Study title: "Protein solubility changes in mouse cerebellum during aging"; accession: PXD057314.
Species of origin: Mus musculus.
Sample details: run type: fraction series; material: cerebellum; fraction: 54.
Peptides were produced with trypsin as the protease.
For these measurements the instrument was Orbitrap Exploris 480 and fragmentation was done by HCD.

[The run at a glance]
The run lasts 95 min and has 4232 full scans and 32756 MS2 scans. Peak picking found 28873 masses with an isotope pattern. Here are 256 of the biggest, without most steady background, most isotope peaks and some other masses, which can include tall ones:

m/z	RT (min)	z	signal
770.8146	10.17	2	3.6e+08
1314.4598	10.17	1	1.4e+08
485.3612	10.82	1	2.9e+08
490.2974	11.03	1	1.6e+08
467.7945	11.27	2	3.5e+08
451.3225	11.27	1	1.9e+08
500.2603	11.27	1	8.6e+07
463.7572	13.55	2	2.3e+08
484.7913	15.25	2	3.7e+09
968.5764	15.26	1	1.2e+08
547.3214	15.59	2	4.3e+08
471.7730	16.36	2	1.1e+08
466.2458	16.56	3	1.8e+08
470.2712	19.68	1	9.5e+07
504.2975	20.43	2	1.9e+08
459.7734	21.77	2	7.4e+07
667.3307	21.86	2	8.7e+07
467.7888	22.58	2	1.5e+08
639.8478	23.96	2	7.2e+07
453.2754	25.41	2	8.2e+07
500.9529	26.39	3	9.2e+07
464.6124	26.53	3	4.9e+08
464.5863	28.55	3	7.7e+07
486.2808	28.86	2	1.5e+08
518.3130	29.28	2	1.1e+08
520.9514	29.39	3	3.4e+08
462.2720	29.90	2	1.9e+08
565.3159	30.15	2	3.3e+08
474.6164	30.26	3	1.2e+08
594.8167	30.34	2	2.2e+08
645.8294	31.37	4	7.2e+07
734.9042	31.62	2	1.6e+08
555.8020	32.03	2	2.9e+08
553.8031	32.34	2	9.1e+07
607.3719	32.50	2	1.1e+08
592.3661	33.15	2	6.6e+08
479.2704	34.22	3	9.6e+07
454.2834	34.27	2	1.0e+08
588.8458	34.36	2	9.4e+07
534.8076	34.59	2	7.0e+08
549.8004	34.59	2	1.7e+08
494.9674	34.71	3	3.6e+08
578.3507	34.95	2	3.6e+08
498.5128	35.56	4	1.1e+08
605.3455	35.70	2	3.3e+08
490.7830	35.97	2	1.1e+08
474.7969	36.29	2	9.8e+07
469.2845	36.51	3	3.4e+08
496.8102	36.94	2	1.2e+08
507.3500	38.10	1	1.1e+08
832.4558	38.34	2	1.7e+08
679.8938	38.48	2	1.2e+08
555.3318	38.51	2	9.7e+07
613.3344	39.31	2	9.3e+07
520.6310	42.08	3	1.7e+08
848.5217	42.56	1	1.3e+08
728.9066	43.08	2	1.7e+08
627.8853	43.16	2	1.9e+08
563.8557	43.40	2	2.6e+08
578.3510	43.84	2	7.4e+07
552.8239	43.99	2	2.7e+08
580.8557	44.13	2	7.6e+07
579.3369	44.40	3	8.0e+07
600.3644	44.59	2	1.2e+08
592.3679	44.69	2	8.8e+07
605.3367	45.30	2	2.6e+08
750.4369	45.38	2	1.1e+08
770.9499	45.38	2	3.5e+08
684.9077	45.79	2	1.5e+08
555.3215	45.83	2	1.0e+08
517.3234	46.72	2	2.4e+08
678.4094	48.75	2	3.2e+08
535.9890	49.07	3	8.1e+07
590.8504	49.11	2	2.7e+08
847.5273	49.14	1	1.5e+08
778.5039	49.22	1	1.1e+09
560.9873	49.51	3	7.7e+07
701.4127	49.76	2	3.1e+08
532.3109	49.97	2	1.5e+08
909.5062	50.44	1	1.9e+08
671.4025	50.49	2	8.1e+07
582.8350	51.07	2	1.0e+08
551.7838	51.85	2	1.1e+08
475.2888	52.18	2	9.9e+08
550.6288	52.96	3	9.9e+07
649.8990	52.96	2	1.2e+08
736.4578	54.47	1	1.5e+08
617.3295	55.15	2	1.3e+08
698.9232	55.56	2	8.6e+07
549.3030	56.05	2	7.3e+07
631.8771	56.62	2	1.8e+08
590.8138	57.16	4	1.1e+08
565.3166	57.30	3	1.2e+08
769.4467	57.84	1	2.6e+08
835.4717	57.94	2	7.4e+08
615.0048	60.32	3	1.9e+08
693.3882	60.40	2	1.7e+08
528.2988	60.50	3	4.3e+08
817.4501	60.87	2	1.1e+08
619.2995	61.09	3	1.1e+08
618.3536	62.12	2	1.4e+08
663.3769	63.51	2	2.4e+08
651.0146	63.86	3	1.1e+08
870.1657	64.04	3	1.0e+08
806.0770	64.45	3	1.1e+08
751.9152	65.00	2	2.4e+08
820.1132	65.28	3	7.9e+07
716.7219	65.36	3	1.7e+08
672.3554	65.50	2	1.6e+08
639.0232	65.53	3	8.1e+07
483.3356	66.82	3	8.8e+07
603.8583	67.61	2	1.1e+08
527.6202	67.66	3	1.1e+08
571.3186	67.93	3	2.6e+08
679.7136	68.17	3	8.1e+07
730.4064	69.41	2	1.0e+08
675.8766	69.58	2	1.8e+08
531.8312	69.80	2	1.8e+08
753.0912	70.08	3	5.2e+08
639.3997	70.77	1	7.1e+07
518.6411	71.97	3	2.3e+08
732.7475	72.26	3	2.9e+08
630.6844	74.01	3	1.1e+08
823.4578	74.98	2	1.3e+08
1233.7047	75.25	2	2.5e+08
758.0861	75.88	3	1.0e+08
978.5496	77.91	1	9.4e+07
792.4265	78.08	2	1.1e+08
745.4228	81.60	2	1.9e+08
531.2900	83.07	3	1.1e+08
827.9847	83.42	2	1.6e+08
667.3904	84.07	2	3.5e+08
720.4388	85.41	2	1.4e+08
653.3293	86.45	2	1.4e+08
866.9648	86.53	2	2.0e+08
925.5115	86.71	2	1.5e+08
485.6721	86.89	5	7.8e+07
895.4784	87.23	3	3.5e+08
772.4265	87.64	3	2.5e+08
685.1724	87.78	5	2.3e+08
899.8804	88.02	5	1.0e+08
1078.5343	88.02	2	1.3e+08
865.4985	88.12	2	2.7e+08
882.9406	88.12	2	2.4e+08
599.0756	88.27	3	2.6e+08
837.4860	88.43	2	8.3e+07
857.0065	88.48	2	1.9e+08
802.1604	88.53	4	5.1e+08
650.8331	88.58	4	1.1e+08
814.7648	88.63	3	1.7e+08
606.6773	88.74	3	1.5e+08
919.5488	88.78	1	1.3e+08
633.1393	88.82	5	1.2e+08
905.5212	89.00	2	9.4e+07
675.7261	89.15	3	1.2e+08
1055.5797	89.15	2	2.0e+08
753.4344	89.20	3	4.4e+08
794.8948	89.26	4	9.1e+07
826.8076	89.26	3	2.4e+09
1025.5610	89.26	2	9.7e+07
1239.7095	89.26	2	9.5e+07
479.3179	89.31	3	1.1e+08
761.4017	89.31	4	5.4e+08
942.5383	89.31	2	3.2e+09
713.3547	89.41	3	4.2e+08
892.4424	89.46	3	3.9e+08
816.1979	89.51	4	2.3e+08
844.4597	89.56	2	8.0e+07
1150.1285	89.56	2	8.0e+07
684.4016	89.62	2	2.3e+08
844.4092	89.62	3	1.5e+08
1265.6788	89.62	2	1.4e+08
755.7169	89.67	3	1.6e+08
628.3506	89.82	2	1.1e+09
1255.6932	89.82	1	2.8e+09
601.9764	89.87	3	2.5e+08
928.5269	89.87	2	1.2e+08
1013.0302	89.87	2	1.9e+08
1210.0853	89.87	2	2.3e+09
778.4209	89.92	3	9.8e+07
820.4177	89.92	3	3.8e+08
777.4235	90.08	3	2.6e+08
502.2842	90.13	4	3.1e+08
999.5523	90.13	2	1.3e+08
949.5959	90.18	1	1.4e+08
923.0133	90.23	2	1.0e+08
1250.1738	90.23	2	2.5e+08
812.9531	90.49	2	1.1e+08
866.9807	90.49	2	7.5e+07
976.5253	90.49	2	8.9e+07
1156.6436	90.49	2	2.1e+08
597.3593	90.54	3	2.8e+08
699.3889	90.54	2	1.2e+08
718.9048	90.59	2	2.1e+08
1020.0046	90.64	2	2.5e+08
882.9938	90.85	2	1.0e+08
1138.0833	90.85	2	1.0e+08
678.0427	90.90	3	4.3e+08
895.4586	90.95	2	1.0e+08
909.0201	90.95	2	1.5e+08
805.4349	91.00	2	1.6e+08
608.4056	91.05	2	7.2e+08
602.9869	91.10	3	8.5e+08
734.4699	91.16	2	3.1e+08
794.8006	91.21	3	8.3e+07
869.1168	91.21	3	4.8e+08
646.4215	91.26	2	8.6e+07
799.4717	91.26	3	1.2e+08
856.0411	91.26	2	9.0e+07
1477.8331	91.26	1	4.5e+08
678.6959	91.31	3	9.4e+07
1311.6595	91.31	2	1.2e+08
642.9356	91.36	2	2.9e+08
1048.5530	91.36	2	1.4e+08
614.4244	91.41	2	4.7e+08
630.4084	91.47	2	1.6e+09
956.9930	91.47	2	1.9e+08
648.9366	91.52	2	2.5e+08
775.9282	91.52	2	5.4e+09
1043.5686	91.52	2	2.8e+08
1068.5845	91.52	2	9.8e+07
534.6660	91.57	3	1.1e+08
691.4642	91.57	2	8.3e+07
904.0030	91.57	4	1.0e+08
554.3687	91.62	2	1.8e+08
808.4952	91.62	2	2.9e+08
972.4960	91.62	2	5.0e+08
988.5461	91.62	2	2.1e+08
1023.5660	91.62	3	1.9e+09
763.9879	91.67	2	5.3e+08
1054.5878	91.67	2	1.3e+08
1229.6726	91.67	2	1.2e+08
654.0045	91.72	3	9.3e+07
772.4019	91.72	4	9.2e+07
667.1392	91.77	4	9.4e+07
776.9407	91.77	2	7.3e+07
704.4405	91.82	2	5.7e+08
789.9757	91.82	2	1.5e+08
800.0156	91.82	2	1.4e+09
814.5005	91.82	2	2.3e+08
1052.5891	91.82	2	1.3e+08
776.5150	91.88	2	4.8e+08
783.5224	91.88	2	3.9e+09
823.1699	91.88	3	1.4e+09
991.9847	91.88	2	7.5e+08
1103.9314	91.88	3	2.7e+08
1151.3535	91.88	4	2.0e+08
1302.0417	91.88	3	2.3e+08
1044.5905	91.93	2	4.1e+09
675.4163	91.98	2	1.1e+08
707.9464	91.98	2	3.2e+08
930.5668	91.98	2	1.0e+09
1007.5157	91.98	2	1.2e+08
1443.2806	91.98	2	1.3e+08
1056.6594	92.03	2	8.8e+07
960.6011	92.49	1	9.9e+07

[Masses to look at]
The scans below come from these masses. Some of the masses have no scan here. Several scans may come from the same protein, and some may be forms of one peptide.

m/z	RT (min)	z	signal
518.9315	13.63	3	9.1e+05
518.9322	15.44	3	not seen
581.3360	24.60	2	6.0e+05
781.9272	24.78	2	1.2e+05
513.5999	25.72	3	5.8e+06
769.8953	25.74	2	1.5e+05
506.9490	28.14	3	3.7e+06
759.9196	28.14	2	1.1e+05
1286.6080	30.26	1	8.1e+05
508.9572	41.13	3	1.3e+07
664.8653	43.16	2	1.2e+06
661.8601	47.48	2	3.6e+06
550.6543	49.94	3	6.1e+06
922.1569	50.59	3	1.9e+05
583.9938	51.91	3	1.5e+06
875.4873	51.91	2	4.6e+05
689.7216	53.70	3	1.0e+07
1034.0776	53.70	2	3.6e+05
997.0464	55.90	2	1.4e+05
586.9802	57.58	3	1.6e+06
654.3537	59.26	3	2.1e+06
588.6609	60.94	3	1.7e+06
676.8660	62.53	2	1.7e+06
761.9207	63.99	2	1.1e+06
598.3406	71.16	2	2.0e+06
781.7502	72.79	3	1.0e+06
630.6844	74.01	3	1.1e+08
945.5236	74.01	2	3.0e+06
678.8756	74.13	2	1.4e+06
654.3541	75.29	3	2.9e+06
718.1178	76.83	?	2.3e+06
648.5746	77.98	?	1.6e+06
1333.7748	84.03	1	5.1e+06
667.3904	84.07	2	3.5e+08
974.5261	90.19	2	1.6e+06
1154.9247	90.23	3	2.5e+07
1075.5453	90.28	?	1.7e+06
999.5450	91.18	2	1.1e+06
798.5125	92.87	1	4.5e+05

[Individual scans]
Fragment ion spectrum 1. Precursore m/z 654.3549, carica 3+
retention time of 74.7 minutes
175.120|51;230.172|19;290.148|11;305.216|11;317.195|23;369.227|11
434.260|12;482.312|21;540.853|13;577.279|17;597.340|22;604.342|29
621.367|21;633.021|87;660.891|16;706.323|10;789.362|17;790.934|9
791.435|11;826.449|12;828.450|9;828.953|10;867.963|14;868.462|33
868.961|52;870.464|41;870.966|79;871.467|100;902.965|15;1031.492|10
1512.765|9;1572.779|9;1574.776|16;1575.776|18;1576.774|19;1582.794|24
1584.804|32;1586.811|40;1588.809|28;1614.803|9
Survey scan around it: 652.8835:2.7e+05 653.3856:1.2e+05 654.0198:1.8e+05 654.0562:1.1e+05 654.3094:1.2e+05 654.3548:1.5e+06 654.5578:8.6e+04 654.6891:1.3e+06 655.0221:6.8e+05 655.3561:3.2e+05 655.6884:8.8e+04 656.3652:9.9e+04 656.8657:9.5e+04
Hits:
1) [TMTpro]-EK[TMTpro]LEM[Oxidation]EMEAAR, probability 90%
Interpreted peaks: [(633.021, "precursor-CH4SO^3"), (175.120, "y1"), (317.195, "y3"), (577.279, "y5"), (789.362, "y7-CH4SO"), (434.260, "b1"), (305.216, "whole tag"), (1031.492, "y9-CH4SO"), (706.323, "y6")]

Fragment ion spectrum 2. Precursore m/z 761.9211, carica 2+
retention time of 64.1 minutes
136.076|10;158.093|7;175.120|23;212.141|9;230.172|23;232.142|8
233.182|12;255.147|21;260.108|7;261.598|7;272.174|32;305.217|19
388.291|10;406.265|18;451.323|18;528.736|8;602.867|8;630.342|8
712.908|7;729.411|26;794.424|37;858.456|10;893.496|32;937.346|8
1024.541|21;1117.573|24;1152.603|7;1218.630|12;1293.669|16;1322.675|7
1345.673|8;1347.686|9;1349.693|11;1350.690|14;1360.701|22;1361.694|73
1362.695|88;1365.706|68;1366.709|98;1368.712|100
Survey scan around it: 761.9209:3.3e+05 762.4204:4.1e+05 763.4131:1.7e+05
Hits:
1) [TMTpro]-TASTEVMQVPR, probability 99%
Interpreted peaks: [(794.424, "b5"), (893.496, "b6"), (272.174, "y2"), (729.411, "y6"), (1117.573, "y10"), (175.120, "y1"), (1024.541, "b7"), (255.147, "y2-NH3"), (305.217, "whole tag"), (406.265, "b1"), (858.456, "y7"), (630.342, "y5"), (158.093, "y1-NH3"), (1152.603, "b8")]

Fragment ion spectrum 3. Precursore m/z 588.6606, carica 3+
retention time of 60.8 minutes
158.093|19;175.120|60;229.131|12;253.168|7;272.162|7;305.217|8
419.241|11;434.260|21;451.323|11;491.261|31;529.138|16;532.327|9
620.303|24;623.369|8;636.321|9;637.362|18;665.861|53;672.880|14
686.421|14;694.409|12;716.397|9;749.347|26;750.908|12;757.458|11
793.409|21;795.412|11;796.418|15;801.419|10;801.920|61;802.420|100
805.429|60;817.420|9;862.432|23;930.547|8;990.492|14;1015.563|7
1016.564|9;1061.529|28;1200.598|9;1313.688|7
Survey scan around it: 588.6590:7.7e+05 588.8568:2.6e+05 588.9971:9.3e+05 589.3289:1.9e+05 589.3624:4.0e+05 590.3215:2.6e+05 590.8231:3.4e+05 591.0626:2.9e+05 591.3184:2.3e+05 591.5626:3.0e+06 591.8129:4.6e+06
Hits:
1) [TMTpro]-ELRAQLEEASSAR, probability 99%
Interpreted peaks: [(175.120, "y1"), (665.861, "y12^2"), (491.261, "y5"), (1061.529, "y10"), (749.347, "y7"), (620.303, "y6"), (862.432, "y8"), (434.260, "b1"), (158.093, "y1-NH3"), (637.362, "b8^2"), (672.880, "b9^2"), (686.421, "b3-NH3"), (990.492, "y9"), (229.131, "y2-NH3"), (750.908, "b11-H2O^2"), (757.458, "b4-NH3"), (1200.598, "y11-NH3"), (716.397, "b10^2"), (305.217, "whole tag"), (1313.688, "y12-NH3")]

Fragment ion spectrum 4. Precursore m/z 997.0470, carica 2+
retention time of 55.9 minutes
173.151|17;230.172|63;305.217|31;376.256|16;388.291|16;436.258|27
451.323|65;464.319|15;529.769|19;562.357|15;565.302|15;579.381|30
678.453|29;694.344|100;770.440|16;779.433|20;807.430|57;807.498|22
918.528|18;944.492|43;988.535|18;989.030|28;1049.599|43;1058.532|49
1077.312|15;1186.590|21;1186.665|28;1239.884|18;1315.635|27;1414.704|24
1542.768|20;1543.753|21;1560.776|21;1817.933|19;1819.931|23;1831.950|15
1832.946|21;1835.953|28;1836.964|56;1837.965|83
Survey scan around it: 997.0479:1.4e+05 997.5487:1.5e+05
Hits:
1) [TMTpro]-MEELHNQEVQK[TMTpro], probability 99%
Interpreted peaks: [(694.344, "b3"), (451.323, "y1"), (807.430, "b4"), (1058.532, "b6"), (944.492, "b5"), (1049.599, "y6"), (305.217, "whole tag"), (579.381, "y2"), (678.453, "y3"), (989.030, "precursor-NH3^2 isotope"), (1186.665, "y7"), (1315.635, "b8"), (436.258, "b1"), (1414.704, "b9"), (807.498, "y4"), (1186.590, "b7"), (1542.768, "b10"), (779.433, "a4"), (529.769, "b6^2"), (988.535, "precursor-NH3^2"), (918.528, "y5-NH3"), (565.302, "b2"), (562.357, "y2-NH3")]

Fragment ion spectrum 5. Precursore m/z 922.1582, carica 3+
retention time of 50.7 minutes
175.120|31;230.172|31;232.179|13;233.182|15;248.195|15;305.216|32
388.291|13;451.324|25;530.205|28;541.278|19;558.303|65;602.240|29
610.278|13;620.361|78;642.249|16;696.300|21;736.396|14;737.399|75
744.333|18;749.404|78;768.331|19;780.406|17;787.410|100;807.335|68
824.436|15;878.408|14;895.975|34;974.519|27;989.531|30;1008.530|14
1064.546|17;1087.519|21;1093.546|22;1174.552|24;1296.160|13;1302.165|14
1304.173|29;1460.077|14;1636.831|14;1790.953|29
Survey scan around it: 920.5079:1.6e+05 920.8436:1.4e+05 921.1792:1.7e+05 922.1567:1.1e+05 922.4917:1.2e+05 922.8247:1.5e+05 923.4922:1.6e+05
Hits:
1) [TMTpro]-SLDEPQPSK[TMTpro]SGQDASAPGTQR, probability 90%
Interpreted peaks: [(787.410, "y8"), (749.404, "b4"), (620.361, "b3"), (558.303, "y5"), (895.975, "y15^2"), (305.216, "whole tag"), (175.120, "y1"), (989.531, "b13^2"), (1790.953, "y15"), (974.519, "b6"), (1174.552, "y12"), (1087.519, "y11"), (541.278, "y5-NH3"), (1064.546, "y18-NH3^2"), (1008.530, "y17^2")]

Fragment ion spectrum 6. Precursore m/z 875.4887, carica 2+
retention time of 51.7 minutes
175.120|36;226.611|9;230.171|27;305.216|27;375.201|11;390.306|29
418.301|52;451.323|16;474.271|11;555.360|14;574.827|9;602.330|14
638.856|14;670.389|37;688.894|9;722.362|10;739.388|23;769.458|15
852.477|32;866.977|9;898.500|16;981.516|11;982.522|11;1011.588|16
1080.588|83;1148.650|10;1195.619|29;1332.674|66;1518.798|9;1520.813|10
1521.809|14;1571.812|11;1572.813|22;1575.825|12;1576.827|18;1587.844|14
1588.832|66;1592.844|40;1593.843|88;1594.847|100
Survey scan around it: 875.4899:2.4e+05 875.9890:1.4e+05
Hits:
1) [TMTpro]-LHDVELHQVAER, probability 99%
Interpreted peaks: [(1080.588, "y9"), (1332.674, "y11"), (418.301, "b1"), (670.389, "b3"), (175.120, "y1"), (852.477, "y7"), (390.306, "a1"), (1195.619, "y10"), (305.216, "whole tag"), (739.388, "y6"), (898.500, "b5"), (1011.588, "b6"), (769.458, "b4"), (638.856, "b8^2"), (555.360, "b2"), (602.330, "y5"), (474.271, "y4"), (982.522, "y8 isotope"), (981.516, "y8"), (375.201, "y3"), (1148.650, "b7"), (722.362, "y6-NH3"), (574.827, "b7^2"), (866.977, "precursor-NH3^2")]

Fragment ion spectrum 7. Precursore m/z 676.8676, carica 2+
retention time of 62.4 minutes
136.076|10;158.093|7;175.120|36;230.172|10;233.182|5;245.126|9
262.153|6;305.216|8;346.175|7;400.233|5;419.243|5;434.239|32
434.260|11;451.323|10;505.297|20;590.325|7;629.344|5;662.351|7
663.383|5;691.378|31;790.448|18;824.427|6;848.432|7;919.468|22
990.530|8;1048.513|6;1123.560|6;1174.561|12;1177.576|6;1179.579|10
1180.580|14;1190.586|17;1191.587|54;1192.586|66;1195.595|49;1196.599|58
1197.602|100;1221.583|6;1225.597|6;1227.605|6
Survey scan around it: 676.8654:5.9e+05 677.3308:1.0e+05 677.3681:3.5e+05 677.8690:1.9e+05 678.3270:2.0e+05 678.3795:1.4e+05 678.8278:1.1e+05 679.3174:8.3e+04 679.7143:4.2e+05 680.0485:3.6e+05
Hits:
1) [TMTpro]-EAWVEATSR, probability 99%
Interpreted peaks: [(175.120, "y1"), (434.239, "y4"), (691.378, "b3"), (919.468, "y8"), (505.297, "b2"), (790.448, "b4"), (434.260, "b1"), (245.126, "y2-NH3"), (305.216, "whole tag"), (990.530, "b6"), (158.093, "y1-NH3"), (848.432, "y7"), (346.175, "y3-NH3"), (662.351, "y6"), (262.153, "y2"), (663.383, "a3")]

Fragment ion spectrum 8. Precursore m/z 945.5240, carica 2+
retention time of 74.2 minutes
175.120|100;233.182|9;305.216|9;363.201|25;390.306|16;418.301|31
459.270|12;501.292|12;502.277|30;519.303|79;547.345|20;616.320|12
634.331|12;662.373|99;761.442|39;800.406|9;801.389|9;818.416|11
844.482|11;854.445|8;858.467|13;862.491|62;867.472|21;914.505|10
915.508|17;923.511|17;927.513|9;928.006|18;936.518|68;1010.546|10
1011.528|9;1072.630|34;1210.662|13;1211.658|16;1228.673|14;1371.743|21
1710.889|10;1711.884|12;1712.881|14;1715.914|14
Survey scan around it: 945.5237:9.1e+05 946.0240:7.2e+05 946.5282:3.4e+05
Hits:
1) [TMTpro]-IEDVTPIPSDSTRR, probability 99%
Interpreted peaks: [(175.120, "y1"), (662.373, "b3"), (519.303, "y4"), (936.518, "precursor-H2O^2"), (862.491, "b5"), (761.442, "b4"), (1072.630, "b7"), (418.301, "b1"), (502.277, "y4-NH3"), (1371.743, "b10"), (547.345, "b2"), (390.306, "a1"), (1211.658, "y11-H2O isotope"), (1715.914, "b13"), (1228.673, "y11"), (1210.662, "y11-H2O"), (858.467, "b13^2"), (634.331, "y5"), (616.320, "y5-H2O"), (501.292, "y4-H2O"), (818.416, "y7"), (844.482, "b5-H2O"), (1010.546, "y9-H2O"), (305.216, "whole tag"), (1011.528, "y9-NH3"), (801.389, "y7-NH3"), (800.406, "y7-H2O")]

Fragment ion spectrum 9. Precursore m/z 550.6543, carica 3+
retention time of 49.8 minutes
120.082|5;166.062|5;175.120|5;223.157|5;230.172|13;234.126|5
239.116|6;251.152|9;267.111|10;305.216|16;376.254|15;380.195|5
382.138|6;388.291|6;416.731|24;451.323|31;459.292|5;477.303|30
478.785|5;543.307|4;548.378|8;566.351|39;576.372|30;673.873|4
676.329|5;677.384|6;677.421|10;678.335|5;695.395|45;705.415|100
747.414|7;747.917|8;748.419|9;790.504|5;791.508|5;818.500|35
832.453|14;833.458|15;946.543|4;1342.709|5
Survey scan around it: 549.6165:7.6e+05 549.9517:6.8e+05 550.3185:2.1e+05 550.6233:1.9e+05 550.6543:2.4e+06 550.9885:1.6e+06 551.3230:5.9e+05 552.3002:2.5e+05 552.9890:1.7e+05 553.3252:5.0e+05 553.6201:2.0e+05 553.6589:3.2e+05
Hits:
1) [TMTpro]-ATVELHEDK[TMTpro], probability 99%
Interpreted peaks: [(705.415, "b4"), (695.395, "y3"), (566.351, "y2"), (818.500, "b5"), (451.323, "y1"), (576.372, "b3"), (477.303, "b2"), (416.731, "y4^2"), (305.216, "whole tag"), (376.254, "b1"), (833.458, "y4 isotope"), (832.453, "y4"), (677.421, "a4"), (267.111, "internal HE"), (251.152, "internal LH"), (548.378, "a3"), (239.116, "internal HE-CO"), (382.138, "internal HED"), (677.384, "y3-H2O"), (459.292, "b2-H2O"), (223.157, "internal LH-CO"), (380.195, "internal ELH"), (790.504, "a5")]

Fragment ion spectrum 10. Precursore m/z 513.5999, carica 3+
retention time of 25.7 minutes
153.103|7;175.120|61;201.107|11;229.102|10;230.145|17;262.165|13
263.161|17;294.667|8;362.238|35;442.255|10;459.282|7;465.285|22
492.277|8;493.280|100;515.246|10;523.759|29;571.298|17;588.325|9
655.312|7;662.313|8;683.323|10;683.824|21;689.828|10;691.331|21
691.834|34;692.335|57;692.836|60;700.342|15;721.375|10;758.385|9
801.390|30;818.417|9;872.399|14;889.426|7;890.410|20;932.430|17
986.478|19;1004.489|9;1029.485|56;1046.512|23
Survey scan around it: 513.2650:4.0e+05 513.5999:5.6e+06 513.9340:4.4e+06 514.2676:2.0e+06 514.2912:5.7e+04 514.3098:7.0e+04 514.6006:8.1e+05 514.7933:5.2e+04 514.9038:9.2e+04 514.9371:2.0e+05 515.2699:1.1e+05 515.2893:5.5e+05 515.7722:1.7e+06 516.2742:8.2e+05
Hits:
1) [TMTpro]-GMPMTEEQRR, probability 99%
Interpreted peaks: [(493.280, "b2"), (175.120, "y1"), (1029.485, "y8-NH3"), (362.238, "b1"), (801.390, "y6-NH3"), (523.759, "y8^2"), (1046.512, "y8"), (465.285, "a2"), (932.430, "y7-NH3"), (571.298, "y4-NH3"), (230.145, "y3^2"), (700.342, "y5-NH3"), (201.107, "internal MP-CO"), (229.102, "internal MP"), (442.255, "y3-NH3"), (515.246, "y8-NH3^2"), (721.375, "b4"), (818.417, "y6"), (588.325, "y4"), (294.667, "y4^2"), (459.282, "y3")]

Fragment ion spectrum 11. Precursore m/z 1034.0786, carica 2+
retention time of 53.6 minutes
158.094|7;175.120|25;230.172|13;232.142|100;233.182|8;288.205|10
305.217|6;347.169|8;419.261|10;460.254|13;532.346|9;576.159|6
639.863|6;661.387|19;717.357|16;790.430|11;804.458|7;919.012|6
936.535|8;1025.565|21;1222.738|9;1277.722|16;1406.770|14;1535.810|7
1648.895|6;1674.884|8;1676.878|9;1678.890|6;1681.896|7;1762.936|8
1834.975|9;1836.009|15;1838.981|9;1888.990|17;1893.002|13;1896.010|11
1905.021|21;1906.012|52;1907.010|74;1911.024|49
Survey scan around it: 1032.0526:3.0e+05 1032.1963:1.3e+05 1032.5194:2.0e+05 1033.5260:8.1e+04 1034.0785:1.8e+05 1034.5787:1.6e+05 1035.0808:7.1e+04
Hits:
1) [TMTpro]-NLEEK[TMTpro]QGAEIDGR, probability 99%
Interpreted peaks: [(232.142, "y2"), (175.120, "y1"), (1025.565, "precursor-NH3^2"), (661.387, "b3"), (1277.722, "y9"), (717.357, "y7"), (1836.009, "b11"), (1406.770, "y10"), (460.254, "y4"), (790.430, "b4"), (419.261, "b1"), (532.346, "b2"), (1222.738, "b5"), (347.169, "y3"), (804.458, "b9^2"), (1535.810, "y11"), (158.094, "y1-NH3"), (1648.895, "y12"), (305.217, "whole tag")]

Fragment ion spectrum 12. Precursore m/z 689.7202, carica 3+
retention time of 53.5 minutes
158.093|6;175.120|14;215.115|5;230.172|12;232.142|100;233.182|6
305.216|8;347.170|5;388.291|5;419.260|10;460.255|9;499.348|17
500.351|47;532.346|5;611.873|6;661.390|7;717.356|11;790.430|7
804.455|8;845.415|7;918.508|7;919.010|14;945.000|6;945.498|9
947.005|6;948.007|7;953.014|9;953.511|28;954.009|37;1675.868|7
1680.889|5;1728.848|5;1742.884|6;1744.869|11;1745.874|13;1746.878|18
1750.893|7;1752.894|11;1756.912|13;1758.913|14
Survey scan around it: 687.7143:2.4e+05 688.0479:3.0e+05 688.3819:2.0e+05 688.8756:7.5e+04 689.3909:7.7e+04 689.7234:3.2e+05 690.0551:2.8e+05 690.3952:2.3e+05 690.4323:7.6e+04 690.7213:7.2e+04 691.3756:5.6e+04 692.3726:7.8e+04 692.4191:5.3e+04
Same neutral mass as scan 11, at another charge and at about the same time. Shared peaks include that scan's b3, b4, b9^2, y1, y2, y3, y4 and y7.
Hits:
1) [TMTpro]-NLEEK[TMTpro]QGAEIDGR, probability 99%
Interpreted peaks: [(232.142, "y2"), (175.120, "y1"), (919.010, "b11^2 isotope"), (717.356, "y7"), (419.260, "b1"), (460.255, "y4"), (804.455, "b9^2"), (305.216, "whole tag"), (790.430, "b4"), (661.390, "b3"), (845.415, "y8"), (918.508, "b11^2"), (611.873, "b5^2"), (158.093, "y1-NH3"), (532.346, "b2"), (347.170, "y3"), (215.115, "y2-NH3")]

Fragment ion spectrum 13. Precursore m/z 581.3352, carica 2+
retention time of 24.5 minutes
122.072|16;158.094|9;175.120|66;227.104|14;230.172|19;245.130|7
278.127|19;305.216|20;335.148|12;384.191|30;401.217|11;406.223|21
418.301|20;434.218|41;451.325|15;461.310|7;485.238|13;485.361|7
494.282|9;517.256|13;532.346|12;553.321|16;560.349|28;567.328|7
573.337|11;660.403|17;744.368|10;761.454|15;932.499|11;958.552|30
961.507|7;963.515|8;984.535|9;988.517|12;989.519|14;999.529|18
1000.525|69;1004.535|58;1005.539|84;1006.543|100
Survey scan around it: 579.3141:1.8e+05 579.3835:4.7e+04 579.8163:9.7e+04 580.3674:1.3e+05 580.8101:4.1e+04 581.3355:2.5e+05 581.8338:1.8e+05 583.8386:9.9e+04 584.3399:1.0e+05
Hits:
1) [TMTpro]-LNQTPER, probability 98%
Interpreted peaks: [(175.120, "y1"), (384.191, "y3-NH3"), (305.216, "whole tag"), (418.301, "b1"), (660.403, "b3"), (761.454, "b4"), (485.238, "y4-NH3"), (532.346, "b2"), (401.217, "y3"), (744.368, "y6"), (158.094, "y1-NH3")]

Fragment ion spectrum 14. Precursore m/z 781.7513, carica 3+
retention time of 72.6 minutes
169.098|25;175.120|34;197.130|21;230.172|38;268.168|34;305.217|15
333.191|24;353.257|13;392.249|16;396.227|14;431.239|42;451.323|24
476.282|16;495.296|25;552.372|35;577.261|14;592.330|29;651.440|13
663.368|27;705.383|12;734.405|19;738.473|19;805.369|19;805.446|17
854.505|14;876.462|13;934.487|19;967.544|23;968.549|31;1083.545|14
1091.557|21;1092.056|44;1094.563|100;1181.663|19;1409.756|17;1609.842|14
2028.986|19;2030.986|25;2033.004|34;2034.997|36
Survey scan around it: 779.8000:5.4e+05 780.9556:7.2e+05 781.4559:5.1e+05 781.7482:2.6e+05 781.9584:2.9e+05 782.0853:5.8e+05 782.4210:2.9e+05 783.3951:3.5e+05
Hits:
1) [TMTpro]-SAEAAAEATK[TMTpro]NMEAGAGR, probability 99%
Interpreted peaks: [(431.239, "y5"), (175.120, "y1"), (592.330, "b3"), (663.368, "b4"), (934.487, "b7"), (734.405, "b5"), (805.369, "y8"), (805.446, "b6"), (1409.756, "y11"), (392.249, "b1"), (305.217, "whole tag"), (1609.842, "y13"), (876.462, "y15^2"), (705.383, "y11^2")]

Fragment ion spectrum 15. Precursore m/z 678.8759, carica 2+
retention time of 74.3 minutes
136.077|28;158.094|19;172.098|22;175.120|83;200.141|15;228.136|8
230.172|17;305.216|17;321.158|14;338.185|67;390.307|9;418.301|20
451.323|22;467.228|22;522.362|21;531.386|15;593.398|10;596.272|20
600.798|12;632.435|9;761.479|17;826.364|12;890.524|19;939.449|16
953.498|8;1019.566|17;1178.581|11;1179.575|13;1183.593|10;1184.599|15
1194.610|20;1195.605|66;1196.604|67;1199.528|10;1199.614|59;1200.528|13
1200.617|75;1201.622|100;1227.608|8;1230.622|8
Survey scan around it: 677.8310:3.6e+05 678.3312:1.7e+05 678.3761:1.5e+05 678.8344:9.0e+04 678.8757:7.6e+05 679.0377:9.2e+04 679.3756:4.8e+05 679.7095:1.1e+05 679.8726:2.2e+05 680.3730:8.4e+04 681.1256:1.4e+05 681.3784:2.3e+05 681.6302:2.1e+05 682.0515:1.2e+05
Hits:
1) [TMTpro]-LLTEEEYR, probability 99%
Interpreted peaks: [(175.120, "y1"), (338.185, "y2"), (136.077, "immonium Y"), (467.228, "y3"), (418.301, "b1"), (596.272, "y4"), (890.524, "b5"), (158.094, "y1-NH3"), (1019.566, "b6"), (761.479, "b4"), (305.216, "whole tag"), (939.449, "y7"), (531.386, "b2"), (321.158, "y2-NH3"), (826.364, "y6"), (632.435, "b3"), (390.307, "a1")]

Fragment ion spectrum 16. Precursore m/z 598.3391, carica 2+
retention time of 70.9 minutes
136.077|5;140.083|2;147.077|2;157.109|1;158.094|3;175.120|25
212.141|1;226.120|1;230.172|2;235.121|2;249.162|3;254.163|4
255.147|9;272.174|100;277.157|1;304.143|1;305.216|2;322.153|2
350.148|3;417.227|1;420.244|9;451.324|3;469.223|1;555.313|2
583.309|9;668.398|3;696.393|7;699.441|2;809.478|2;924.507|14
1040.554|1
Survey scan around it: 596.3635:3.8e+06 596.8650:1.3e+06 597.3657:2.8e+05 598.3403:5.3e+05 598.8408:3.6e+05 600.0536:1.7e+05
Hits:
1) [TMTpro]-DYIIDPR, probability 90%
Interpreted peaks: [(272.174, "y2"), (175.120, "y1"), (924.507, "b5"), (420.244, "b1"), (583.309, "b2"), (255.147, "y2-NH3"), (696.393, "b3"), (136.077, "immonium Y"), (254.163, "y2-H2O"), (249.162, "internal YI-CO"), (158.094, "y1-NH3"), (668.398, "a3"), (809.478, "b4"), (305.216, "whole tag"), (555.313, "a2"), (277.157, "internal YI"), (157.109, "y1-H2O")]

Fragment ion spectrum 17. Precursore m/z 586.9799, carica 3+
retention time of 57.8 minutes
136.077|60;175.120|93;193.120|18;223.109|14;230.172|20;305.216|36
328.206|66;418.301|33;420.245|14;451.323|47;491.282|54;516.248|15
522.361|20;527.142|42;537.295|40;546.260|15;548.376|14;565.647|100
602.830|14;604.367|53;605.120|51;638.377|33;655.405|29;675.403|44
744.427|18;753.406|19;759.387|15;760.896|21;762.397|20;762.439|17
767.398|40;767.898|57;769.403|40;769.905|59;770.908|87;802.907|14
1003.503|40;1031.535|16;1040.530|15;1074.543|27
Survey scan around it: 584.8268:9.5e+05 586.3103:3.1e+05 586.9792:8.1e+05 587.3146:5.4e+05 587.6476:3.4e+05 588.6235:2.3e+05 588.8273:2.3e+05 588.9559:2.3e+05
Hits:
1) [TMTpro]-GELASYDM[Oxidation]QLRR, probability 99%
Interpreted peaks: [(565.647, "precursor-CH4SO^3"), (175.120, "y1"), (136.077, "immonium Y"), (491.282, "b2"), (604.367, "b3"), (675.403, "b4"), (305.216, "whole tag"), (655.405, "y5-CH4SO"), (744.427, "b5-H2O"), (762.439, "b5"), (1040.530, "b7")]

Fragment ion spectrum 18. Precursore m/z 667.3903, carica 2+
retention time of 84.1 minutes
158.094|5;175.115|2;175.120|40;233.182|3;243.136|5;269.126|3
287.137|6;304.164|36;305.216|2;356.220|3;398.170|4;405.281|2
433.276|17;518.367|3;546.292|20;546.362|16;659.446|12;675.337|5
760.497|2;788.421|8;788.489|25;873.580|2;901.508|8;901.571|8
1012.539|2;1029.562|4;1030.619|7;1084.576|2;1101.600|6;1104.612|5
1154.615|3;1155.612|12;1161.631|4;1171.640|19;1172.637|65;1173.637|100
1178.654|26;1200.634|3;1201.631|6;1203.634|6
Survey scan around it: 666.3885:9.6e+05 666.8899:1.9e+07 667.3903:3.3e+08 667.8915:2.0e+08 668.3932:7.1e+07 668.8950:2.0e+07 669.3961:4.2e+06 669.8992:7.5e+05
Hits:
1) [TMTpro]-QILELEER, probability 99%
Interpreted peaks: [(175.120, "y1"), (304.164, "y2"), (788.489, "b4"), (546.292, "y4"), (433.276, "b1"), (546.362, "b2"), (659.446, "b3"), (788.421, "y6"), (901.571, "b5"), (901.508, "y7"), (1030.619, "b6"), (287.137, "y2-NH3"), (158.094, "y1-NH3"), (675.337, "y5"), (243.136, "internal LE"), (356.220, "internal ILE"), (518.367, "a2"), (873.580, "a5"), (760.497, "a4"), (305.216, "whole tag"), (405.281, "a1")]

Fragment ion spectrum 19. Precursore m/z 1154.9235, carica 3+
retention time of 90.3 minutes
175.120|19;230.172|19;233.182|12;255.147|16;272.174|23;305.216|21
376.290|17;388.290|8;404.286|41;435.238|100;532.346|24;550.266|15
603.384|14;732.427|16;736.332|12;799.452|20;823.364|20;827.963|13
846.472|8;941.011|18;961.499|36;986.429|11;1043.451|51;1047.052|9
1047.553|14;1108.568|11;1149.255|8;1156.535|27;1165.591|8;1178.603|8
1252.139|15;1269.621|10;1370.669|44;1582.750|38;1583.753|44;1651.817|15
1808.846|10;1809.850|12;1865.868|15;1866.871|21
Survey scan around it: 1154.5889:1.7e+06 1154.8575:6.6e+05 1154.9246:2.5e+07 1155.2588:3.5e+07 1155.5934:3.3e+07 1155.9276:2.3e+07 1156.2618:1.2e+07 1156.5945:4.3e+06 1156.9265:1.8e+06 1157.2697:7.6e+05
Hits:
1) [TMTpro]-VQAENDFGK[TMTpro]GPEPDTIIGYSGEDYPR, probability 99%
Interpreted peaks: [(435.238, "y3"), (1043.451, "y9"), (1370.669, "y12"), (1583.753, "y14 isotope"), (404.286, "b1"), (1582.750, "y14"), (961.499, "b6"), (1156.535, "y10"), (532.346, "b2"), (272.174, "y2"), (1866.871, "y17 isotope"), (305.216, "whole tag"), (799.452, "b9^2"), (823.364, "y7"), (175.120, "y1"), (941.011, "b12^2"), (376.290, "a1"), (732.427, "b4"), (255.147, "y2-NH3"), (550.266, "y4"), (1865.868, "y17"), (603.384, "b3"), (1047.553, "b14^2 isotope"), (827.963, "b10^2"), (1809.850, "y16 isotope"), (736.332, "y6"), (1108.568, "b7"), (986.429, "y8"), (1269.621, "y11"), (1808.846, "y16"), (1047.052, "b14^2"), (846.472, "b5"), (1165.591, "b8"), (1149.255, "precursor-NH3^3")]

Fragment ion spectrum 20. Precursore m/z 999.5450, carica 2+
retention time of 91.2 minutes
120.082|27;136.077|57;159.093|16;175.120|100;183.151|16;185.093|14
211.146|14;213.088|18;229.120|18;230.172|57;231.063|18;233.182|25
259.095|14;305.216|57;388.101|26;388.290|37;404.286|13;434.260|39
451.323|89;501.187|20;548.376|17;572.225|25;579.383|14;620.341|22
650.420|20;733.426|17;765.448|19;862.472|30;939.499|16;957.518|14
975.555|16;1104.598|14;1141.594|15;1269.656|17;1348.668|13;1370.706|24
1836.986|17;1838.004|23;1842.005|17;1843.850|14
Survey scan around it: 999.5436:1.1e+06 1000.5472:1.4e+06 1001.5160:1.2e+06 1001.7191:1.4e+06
Hits:
1) [TMTpro]-EWLELEEDAQK[TMTpro], probability 99%
Interpreted peaks: [(451.323, "y1"), (305.216, "whole tag"), (434.260, "b1"), (862.472, "b4"), (620.341, "b2"), (650.420, "y3"), (765.448, "y4"), (733.426, "b3"), (159.093, "immonium W"), (975.555, "b5"), (579.383, "y2"), (1104.598, "b6"), (1348.668, "b8")]

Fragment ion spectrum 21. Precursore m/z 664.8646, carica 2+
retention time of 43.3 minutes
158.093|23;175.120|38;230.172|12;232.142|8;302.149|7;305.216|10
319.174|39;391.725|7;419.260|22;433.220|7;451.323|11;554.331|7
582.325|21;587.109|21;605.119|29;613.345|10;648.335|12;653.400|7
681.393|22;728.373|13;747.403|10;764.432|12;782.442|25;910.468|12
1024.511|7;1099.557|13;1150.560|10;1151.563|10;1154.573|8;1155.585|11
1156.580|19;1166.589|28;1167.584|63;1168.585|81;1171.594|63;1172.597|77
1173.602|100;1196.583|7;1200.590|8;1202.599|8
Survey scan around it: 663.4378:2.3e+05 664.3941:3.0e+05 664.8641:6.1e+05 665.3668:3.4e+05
Hits:
1) [TMTpro]-NYVTVESGR, probability 99%
Interpreted peaks: [(319.174, "y3"), (175.120, "y1"), (782.442, "b4"), (158.093, "y1-NH3"), (419.260, "b1"), (681.393, "b3"), (582.325, "b2"), (648.335, "y6"), (910.468, "y8"), (764.432, "b4-H2O"), (305.216, "whole tag"), (747.403, "y7"), (232.142, "y2"), (554.331, "a2"), (653.400, "a3"), (302.149, "y3-NH3")]

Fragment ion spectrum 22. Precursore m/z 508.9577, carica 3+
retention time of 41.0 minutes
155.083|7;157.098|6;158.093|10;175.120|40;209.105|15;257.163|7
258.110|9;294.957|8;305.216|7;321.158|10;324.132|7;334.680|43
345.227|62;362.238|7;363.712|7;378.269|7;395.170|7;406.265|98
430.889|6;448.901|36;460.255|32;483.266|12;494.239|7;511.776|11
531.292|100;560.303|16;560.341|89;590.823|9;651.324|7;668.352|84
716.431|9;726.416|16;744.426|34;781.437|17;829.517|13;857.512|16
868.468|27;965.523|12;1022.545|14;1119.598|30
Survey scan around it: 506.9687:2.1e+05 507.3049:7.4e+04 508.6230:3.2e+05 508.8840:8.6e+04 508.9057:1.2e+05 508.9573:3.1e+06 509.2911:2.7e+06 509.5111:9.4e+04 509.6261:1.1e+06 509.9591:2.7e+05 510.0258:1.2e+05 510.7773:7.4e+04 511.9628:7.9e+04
Hits:
1) [TMTpro]-TPGPSLHADAVR, probability 99%
Interpreted peaks: [(531.292, "y5"), (406.265, "b1"), (560.341, "b3"), (668.352, "y6"), (345.227, "y3"), (334.680, "y6^2"), (175.120, "y1"), (744.426, "b5"), (460.255, "y4"), (1119.598, "y11"), (868.468, "y8"), (781.437, "y7"), (560.303, "y11^2"), (857.512, "b6"), (726.416, "b5-H2O"), (209.105, "internal HA"), (1022.545, "y10"), (829.517, "a6"), (483.266, "y9^2"), (965.523, "y9"), (511.776, "y10^2"), (158.093, "y1-NH3"), (590.823, "b9^2"), (258.110, "internal ADA"), (716.431, "a5"), (378.269, "a1"), (651.324, "y6-NH3"), (324.132, "internal HAD"), (395.170, "internal HADA"), (155.083, "internal PG"), (305.216, "whole tag"), (257.163, "y2-NH3")]

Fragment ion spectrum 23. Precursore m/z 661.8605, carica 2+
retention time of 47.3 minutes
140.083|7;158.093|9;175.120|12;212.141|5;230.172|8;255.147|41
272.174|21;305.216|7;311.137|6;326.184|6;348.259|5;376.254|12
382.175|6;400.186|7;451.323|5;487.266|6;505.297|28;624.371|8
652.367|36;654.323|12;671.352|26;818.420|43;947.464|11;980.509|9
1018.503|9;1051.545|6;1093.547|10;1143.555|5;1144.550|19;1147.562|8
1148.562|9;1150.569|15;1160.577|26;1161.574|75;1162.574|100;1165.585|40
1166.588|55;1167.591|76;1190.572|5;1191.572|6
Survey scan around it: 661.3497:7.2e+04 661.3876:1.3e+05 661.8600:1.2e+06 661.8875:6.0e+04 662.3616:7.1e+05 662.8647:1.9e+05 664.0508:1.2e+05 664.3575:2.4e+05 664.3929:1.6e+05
Hits:
1) [TMTpro]-AEFPSGSAPR, probability 99%
Interpreted peaks: [(818.420, "y8"), (255.147, "y2-NH3"), (652.367, "b3"), (505.297, "b2"), (671.352, "y7"), (272.174, "y2"), (654.323, "y7-NH3"), (376.254, "b1"), (175.120, "y1"), (947.464, "y9"), (980.509, "b7"), (158.093, "y1-NH3"), (624.371, "a3"), (305.216, "whole tag"), (400.186, "internal PSGSA"), (326.184, "y3-NH3"), (487.266, "y5"), (1051.545, "b8"), (348.259, "a1")]

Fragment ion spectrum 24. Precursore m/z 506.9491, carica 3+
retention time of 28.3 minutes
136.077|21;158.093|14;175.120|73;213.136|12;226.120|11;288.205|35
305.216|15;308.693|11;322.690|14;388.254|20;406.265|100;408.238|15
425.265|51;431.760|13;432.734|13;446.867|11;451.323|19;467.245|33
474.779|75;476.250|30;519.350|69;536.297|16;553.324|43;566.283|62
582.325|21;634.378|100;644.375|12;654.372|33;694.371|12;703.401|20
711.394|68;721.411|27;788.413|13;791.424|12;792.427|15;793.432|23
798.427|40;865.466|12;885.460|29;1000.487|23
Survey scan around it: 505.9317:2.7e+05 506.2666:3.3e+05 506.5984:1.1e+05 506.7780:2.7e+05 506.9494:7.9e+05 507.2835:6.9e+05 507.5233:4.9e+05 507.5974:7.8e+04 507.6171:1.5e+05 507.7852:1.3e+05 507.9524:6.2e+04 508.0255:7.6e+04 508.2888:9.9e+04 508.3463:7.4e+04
Hits:
1) [TMTpro]-TLDSSGTQHLR, probability 99%
Interpreted peaks: [(406.265, "b1"), (634.378, "b3"), (175.120, "y1"), (519.350, "b2"), (711.394, "y6"), (425.265, "y3"), (553.324, "y4"), (798.427, "y7"), (288.205, "y2"), (654.372, "y5"), (885.460, "y8"), (721.411, "b4"), (1000.487, "y9"), (703.401, "b4-H2O"), (536.297, "y4-NH3"), (408.238, "y3-NH3"), (305.216, "whole tag"), (158.093, "y1-NH3"), (865.466, "b6"), (213.136, "y3^2"), (694.371, "y6-NH3")]

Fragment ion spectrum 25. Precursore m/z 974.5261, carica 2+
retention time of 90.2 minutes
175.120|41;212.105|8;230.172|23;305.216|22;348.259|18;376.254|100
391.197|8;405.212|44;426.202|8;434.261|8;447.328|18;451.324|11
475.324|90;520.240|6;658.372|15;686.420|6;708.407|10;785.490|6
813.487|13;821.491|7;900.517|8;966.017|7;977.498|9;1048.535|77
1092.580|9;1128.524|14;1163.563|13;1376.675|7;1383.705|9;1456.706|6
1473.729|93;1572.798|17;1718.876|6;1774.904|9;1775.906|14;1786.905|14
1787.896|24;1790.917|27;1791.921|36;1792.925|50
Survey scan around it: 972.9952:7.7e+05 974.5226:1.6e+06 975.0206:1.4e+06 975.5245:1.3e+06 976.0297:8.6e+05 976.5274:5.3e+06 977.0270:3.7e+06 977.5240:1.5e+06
Hits:
1) [TMTpro]-AVPNVDAGSIISDTER, probability 99%
Interpreted peaks: [(376.254, "b1"), (1473.729, "y14"), (475.324, "b2"), (1048.535, "y10"), (405.212, "y3"), (175.120, "y1"), (305.216, "whole tag"), (348.259, "a1"), (447.328, "a2"), (1572.798, "y15"), (1163.563, "y11"), (977.498, "y9"), (212.105, "internal PN"), (900.517, "b6"), (426.202, "internal PNVD"), (1376.675, "y13"), (966.017, "precursor-NH3^2"), (520.240, "y4"), (785.490, "b5"), (1456.706, "y14-NH3"), (686.420, "b4")]

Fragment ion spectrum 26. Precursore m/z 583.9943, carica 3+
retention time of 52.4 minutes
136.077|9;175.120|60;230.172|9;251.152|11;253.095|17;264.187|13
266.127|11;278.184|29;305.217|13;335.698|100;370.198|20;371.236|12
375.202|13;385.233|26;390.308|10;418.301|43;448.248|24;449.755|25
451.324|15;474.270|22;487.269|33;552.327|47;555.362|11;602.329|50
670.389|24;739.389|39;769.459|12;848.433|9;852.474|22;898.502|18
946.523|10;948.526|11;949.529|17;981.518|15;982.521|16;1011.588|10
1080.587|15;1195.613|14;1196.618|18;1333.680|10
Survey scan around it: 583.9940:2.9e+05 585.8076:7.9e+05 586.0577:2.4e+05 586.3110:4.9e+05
Same neutral mass as scan 6, in a different charge state. The peaks in common include scan 6's y3, y4, y5, y6, y7, y8, y9 and y10.
Hits:
1) [TMTpro]-LHDVELHQVAER, probability 99%
Interpreted peaks: [(335.698, "b3^2"), (175.120, "y1"), (602.329, "y5"), (418.301, "b1"), (739.389, "y6"), (278.184, "b2^2"), (385.233, "b4^2"), (449.755, "b5^2"), (670.389, "b3"), (852.474, "y7"), (474.270, "y4"), (370.198, "y6^2"), (1196.618, "y10 isotope"), (898.502, "b5"), (253.095, "internal HD"), (982.521, "y8 isotope"), (981.518, "y8"), (1080.587, "y9"), (1195.613, "y10"), (305.217, "whole tag"), (375.202, "y3"), (769.459, "b4"), (555.362, "b2"), (266.127, "internal HQ"), (251.152, "internal LH"), (390.308, "a1"), (1011.588, "b6")]

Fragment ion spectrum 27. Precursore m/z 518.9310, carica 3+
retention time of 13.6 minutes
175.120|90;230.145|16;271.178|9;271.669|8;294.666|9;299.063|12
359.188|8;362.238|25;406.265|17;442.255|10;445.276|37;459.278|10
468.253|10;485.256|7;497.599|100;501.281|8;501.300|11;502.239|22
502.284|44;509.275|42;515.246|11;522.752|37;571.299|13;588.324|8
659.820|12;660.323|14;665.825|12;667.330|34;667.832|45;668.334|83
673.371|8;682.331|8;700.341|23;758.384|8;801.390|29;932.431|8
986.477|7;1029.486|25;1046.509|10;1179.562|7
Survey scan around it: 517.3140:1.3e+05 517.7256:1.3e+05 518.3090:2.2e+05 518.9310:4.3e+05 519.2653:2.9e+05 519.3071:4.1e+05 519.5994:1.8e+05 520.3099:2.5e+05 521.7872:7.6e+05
Relative to scan 10, this peptide measures about 15.99 Da heavier. Recurring here: that scan's b1, y1, y3, y3^2, y4, y4^2 and y8. Moved by the same mass: that scan's b2 to 509.275.
Hits:
1) [TMTpro]-GM[Oxidation]PMTEEQRR, probability 99%
Interpreted peaks: [(497.599, "precursor-CH4SO^3"), (175.120, "y1"), (509.275, "b2"), (445.276, "b2-CH4SO"), (801.390, "y6-NH3"), (1029.486, "y8-NH3"), (362.238, "b1"), (700.341, "y5-NH3"), (230.145, "y3^2"), (571.299, "y4-NH3"), (515.246, "y8-NH3^2"), (459.278, "y3"), (1046.509, "y8"), (442.255, "y3-NH3"), (294.666, "y4^2"), (932.431, "y7-NH3"), (359.188, "y5^2"), (673.371, "b4-CH4SO"), (588.324, "y4")]

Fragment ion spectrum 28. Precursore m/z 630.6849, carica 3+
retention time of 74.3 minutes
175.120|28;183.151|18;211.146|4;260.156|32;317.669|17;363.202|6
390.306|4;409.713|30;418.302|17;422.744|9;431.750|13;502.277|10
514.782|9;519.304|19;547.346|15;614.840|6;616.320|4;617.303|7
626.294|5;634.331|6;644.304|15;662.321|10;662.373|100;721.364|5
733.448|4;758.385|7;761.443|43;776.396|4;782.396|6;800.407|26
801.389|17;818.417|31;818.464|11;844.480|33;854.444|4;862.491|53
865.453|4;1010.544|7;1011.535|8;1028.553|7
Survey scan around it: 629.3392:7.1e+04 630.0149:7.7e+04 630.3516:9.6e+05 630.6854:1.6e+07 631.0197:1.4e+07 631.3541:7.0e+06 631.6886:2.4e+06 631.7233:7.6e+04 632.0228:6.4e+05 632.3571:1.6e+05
Same neutral mass as scan 8, in a different charge state and at about the same time. The peaks in common include that scan's b2, b3, b4, b5, y1, y4, y5 and y7.
Hits:
1) [TMTpro]-IEDVTPIPSDSTRR, probability 99%
Interpreted peaks: [(662.373, "b3"), (862.491, "b5"), (761.443, "b4"), (844.480, "b5-H2O"), (260.156, "y4^2"), (818.417, "y7"), (409.713, "y7^2"), (175.120, "y1"), (800.407, "y7-H2O"), (519.304, "y4"), (183.151, "internal PI-CO"), (418.302, "b1"), (801.389, "y7-NH3"), (317.669, "y5^2"), (547.346, "b2"), (644.304, "internal PSDSTR"), (502.277, "y4-NH3"), (514.782, "y9^2"), (1011.535, "y9-NH3"), (1028.553, "y9"), (1010.544, "y9-H2O"), (617.303, "y5-NH3"), (634.331, "y5"), (614.840, "y11^2"), (721.364, "y6"), (211.146, "internal PI"), (616.320, "y5-H2O"), (733.448, "a4"), (390.306, "a1")]

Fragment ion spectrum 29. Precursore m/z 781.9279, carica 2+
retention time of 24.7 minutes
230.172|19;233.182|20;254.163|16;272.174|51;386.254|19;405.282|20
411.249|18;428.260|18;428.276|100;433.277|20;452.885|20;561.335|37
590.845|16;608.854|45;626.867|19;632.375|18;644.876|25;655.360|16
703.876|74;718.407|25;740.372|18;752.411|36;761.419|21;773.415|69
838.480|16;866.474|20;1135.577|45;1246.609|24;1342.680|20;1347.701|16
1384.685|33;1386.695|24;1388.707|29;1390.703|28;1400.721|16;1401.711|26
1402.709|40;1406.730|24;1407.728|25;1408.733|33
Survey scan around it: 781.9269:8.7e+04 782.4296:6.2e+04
Hits:
1) [TMTpro]-QQASFPGDRPR, probability 99%
Interpreted peaks: [(428.276, "y3"), (773.415, "precursor-NH3^2"), (272.174, "y2"), (1135.577, "b8"), (561.335, "b2"), (866.474, "b5"), (405.282, "a1"), (433.277, "b1"), (411.249, "y3-NH3"), (632.375, "b3"), (838.480, "a5"), (254.163, "y2-H2O")]

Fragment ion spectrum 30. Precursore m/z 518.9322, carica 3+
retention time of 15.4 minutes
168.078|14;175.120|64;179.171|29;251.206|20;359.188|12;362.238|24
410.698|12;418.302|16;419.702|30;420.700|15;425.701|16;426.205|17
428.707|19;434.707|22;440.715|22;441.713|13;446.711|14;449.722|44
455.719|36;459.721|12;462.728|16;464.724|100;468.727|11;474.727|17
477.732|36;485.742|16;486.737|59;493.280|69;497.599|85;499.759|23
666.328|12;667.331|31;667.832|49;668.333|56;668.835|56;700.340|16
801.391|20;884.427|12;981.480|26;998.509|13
The same precursor as scan 27, but 2 min later. A modification may sit on another residue here, which would move the fragments between the two sites. The peaks in common include that scan's b1, y1 and y5^2.
Hits:
1) [TMTpro]-GMPM[Oxidation]TEEQRR, probability 85%
Interpreted peaks: [(497.599, "precursor-CH4SO^3"), (493.280, "b2"), (175.120, "y1"), (362.238, "b1"), (801.391, "y6-NH3"), (700.340, "y5-NH3"), (359.188, "y5^2")]

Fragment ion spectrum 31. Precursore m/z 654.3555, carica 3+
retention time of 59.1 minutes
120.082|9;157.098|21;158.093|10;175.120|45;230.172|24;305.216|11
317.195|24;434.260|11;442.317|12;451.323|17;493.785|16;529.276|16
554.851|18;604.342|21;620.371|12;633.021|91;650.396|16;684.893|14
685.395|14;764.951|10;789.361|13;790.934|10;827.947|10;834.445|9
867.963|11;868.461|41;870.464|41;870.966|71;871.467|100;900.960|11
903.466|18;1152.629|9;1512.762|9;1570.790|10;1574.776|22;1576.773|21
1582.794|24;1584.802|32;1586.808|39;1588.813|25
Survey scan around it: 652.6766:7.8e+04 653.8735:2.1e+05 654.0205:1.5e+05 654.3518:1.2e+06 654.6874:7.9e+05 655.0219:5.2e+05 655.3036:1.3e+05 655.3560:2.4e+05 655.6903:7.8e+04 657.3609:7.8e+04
Same precursor as scan 1, but 16 min earlier. A modification may sit on another residue here, which would move the fragments between the two sites. Shared peaks include that scan's b1, y1 and y3.
Hits:
1) [TMTpro]-EK[TMTpro]LEMEM[Oxidation]EAAR, probability 90%
Interpreted peaks: [(633.021, "precursor-CH4SO^3"), (175.120, "y1"), (317.195, "y3"), (554.851, "b4^2"), (529.276, "y5-CH4SO"), (685.395, "b6^2 isotope"), (684.893, "b6^2"), (789.361, "y7-CH4SO"), (620.371, "b5^2"), (305.216, "whole tag"), (434.260, "b1"), (158.093, "y1-NH3")]

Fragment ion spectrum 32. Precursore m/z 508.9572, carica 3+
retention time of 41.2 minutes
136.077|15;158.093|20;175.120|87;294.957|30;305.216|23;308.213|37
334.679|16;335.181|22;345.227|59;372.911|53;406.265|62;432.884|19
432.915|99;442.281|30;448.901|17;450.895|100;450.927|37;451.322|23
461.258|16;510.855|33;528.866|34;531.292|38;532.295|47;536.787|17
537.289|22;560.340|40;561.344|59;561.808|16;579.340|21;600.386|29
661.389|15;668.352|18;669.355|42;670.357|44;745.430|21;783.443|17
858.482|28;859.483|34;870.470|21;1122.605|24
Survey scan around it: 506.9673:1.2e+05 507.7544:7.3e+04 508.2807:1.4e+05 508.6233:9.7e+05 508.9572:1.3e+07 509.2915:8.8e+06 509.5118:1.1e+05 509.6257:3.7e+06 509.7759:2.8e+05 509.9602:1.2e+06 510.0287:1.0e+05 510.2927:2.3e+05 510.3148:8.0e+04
Same precursor as scan 22 and at about the same time. Shared peaks include that scan's b1, b3, y1, y3, y5, y6 and y6^2.
Hits:
1) [TMTpro]-TPGPSLHADAVR, probability 99%
Interpreted peaks: [(175.120, "y1"), (406.265, "b1"), (345.227, "y3"), (560.340, "b3"), (531.292, "y5"), (305.216, "whole tag"), (158.093, "y1-NH3"), (668.352, "y6"), (334.679, "y6^2")]

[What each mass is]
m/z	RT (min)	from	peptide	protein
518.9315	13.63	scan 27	[TMTpro]-GM[Oxidation]PMTEEQRR	Nbea
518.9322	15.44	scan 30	[TMTpro]-GMPM[Oxidation]TEEQRR	Nbea
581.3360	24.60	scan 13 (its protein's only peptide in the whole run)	[TMTpro]-LNQTPER	Sbf2 (rests on one peptide)
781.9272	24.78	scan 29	[TMTpro]-QQASFPGDRPR	Nfasc
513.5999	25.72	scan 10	[TMTpro]-GMPMTEEQRR	Nbea
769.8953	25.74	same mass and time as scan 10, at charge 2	[TMTpro]-GMPMTEEQRR	Nbea
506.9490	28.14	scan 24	[TMTpro]-TLDSSGTQHLR	Bud13
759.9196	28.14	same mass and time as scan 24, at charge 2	[TMTpro]-TLDSSGTQHLR	Bud13
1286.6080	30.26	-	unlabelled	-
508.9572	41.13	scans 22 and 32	[TMTpro]-TPGPSLHADAVR	Pcdhgc3
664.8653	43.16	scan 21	[TMTpro]-NYVTVESGR	Top3b
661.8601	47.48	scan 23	[TMTpro]-AEFPSGSAPR	Pcdhgc3
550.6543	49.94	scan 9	[TMTpro]-ATVELHEDK[TMTpro]	Pdk3
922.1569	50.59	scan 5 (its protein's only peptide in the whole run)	[TMTpro]-SLDEPQPSK[TMTpro]SGQDASAPGTQR	Poll (rests on one peptide)
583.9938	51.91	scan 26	[TMTpro]-LHDVELHQVAER	Gnb5
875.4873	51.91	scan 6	[TMTpro]-LHDVELHQVAER	Gnb5
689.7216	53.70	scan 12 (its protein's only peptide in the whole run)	[TMTpro]-NLEEK[TMTpro]QGAEIDGR	Ncl (rests on one peptide)
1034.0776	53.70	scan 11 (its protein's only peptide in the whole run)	[TMTpro]-NLEEK[TMTpro]QGAEIDGR	Ncl (rests on one peptide)
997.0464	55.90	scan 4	[TMTpro]-MEELHNQEVQK[TMTpro]	Nono
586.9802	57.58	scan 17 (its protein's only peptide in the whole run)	[TMTpro]-GELASYDM[Oxidation]QLRR	Idh3b (rests on one peptide)
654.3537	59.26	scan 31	[TMTpro]-EK[TMTpro]LEMEM[Oxidation]EAAR	Nono
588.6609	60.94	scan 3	[TMTpro]-ELRAQLEEASSAR	Ina
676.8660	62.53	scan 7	[TMTpro]-EAWVEATSR	Top3b
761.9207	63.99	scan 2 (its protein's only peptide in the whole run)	[TMTpro]-TASTEVMQVPR	Armcx2 (rests on one peptide)
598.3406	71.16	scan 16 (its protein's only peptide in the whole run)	[TMTpro]-DYIIDPR	Nrcam (rests on one peptide)
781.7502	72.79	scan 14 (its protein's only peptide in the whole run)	[TMTpro]-SAEAAAEATK[TMTpro]NMEAGAGR	Tkfc (rests on one peptide)
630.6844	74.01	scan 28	[TMTpro]-IEDVTPIPSDSTRR	Rps14
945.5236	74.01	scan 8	[TMTpro]-IEDVTPIPSDSTRR	Rps14
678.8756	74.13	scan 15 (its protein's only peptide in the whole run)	[TMTpro]-LLTEEEYR	Nemp1 (rests on one peptide)
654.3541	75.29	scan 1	[TMTpro]-EK[TMTpro]LEM[Oxidation]EMEAAR	Nono
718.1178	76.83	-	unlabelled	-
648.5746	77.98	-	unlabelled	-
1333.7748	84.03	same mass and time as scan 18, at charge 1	[TMTpro]-QILELEER	Ina
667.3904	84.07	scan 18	[TMTpro]-QILELEER	Ina
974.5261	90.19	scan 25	[TMTpro]-AVPNVDAGSIISDTER	Nbea
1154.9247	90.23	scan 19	[TMTpro]-VQAENDFGK[TMTpro]GPEPDTIIGYSGEDYPR	Nfasc
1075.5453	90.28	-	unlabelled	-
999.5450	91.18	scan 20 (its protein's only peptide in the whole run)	[TMTpro]-EWLELEEDAQK[TMTpro]	Strip2 (rests on one peptide)
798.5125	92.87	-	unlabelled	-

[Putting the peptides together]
- Scans 1, 4 and 31: 2 peptides of Non-POU domain-containing octamer-binding protein (Nono, Q99K48). These scans cover residues 296-306 and 328-338 of its 473 residues.
- Scans 3 and 18: 2 peptides of Alpha-internexin (Ina, P46660). These scans cover residues 149-161 and 339-346 of its 501 residues.
- Scans 7 and 21: 2 peptides of DNA topoisomerase 3-beta-1 (Top3b, Q9Z321). These scans cover residues 282-290 and 525-533 of its 862 residues.
- Scans 10, 25, 27 and 30: 2 peptides of Neurobeachin (Nbea, Q9EPN1). These scans cover residues 1241-1256 and 1299-1308 of its 2936 residues.
- Scans 19 and 29: 2 peptides of Neurofascin (Nfasc, A0A087WPX3). These scans cover residues 801-826 and 882-892 of its 1347 residues.
- Scans 22, 23 and 32: 2 peptides of Protocadherin gamma-C3 (Pcdhgc3, Q91XX1). These scans cover residues 675-684 and 737-748 of its 934 residues.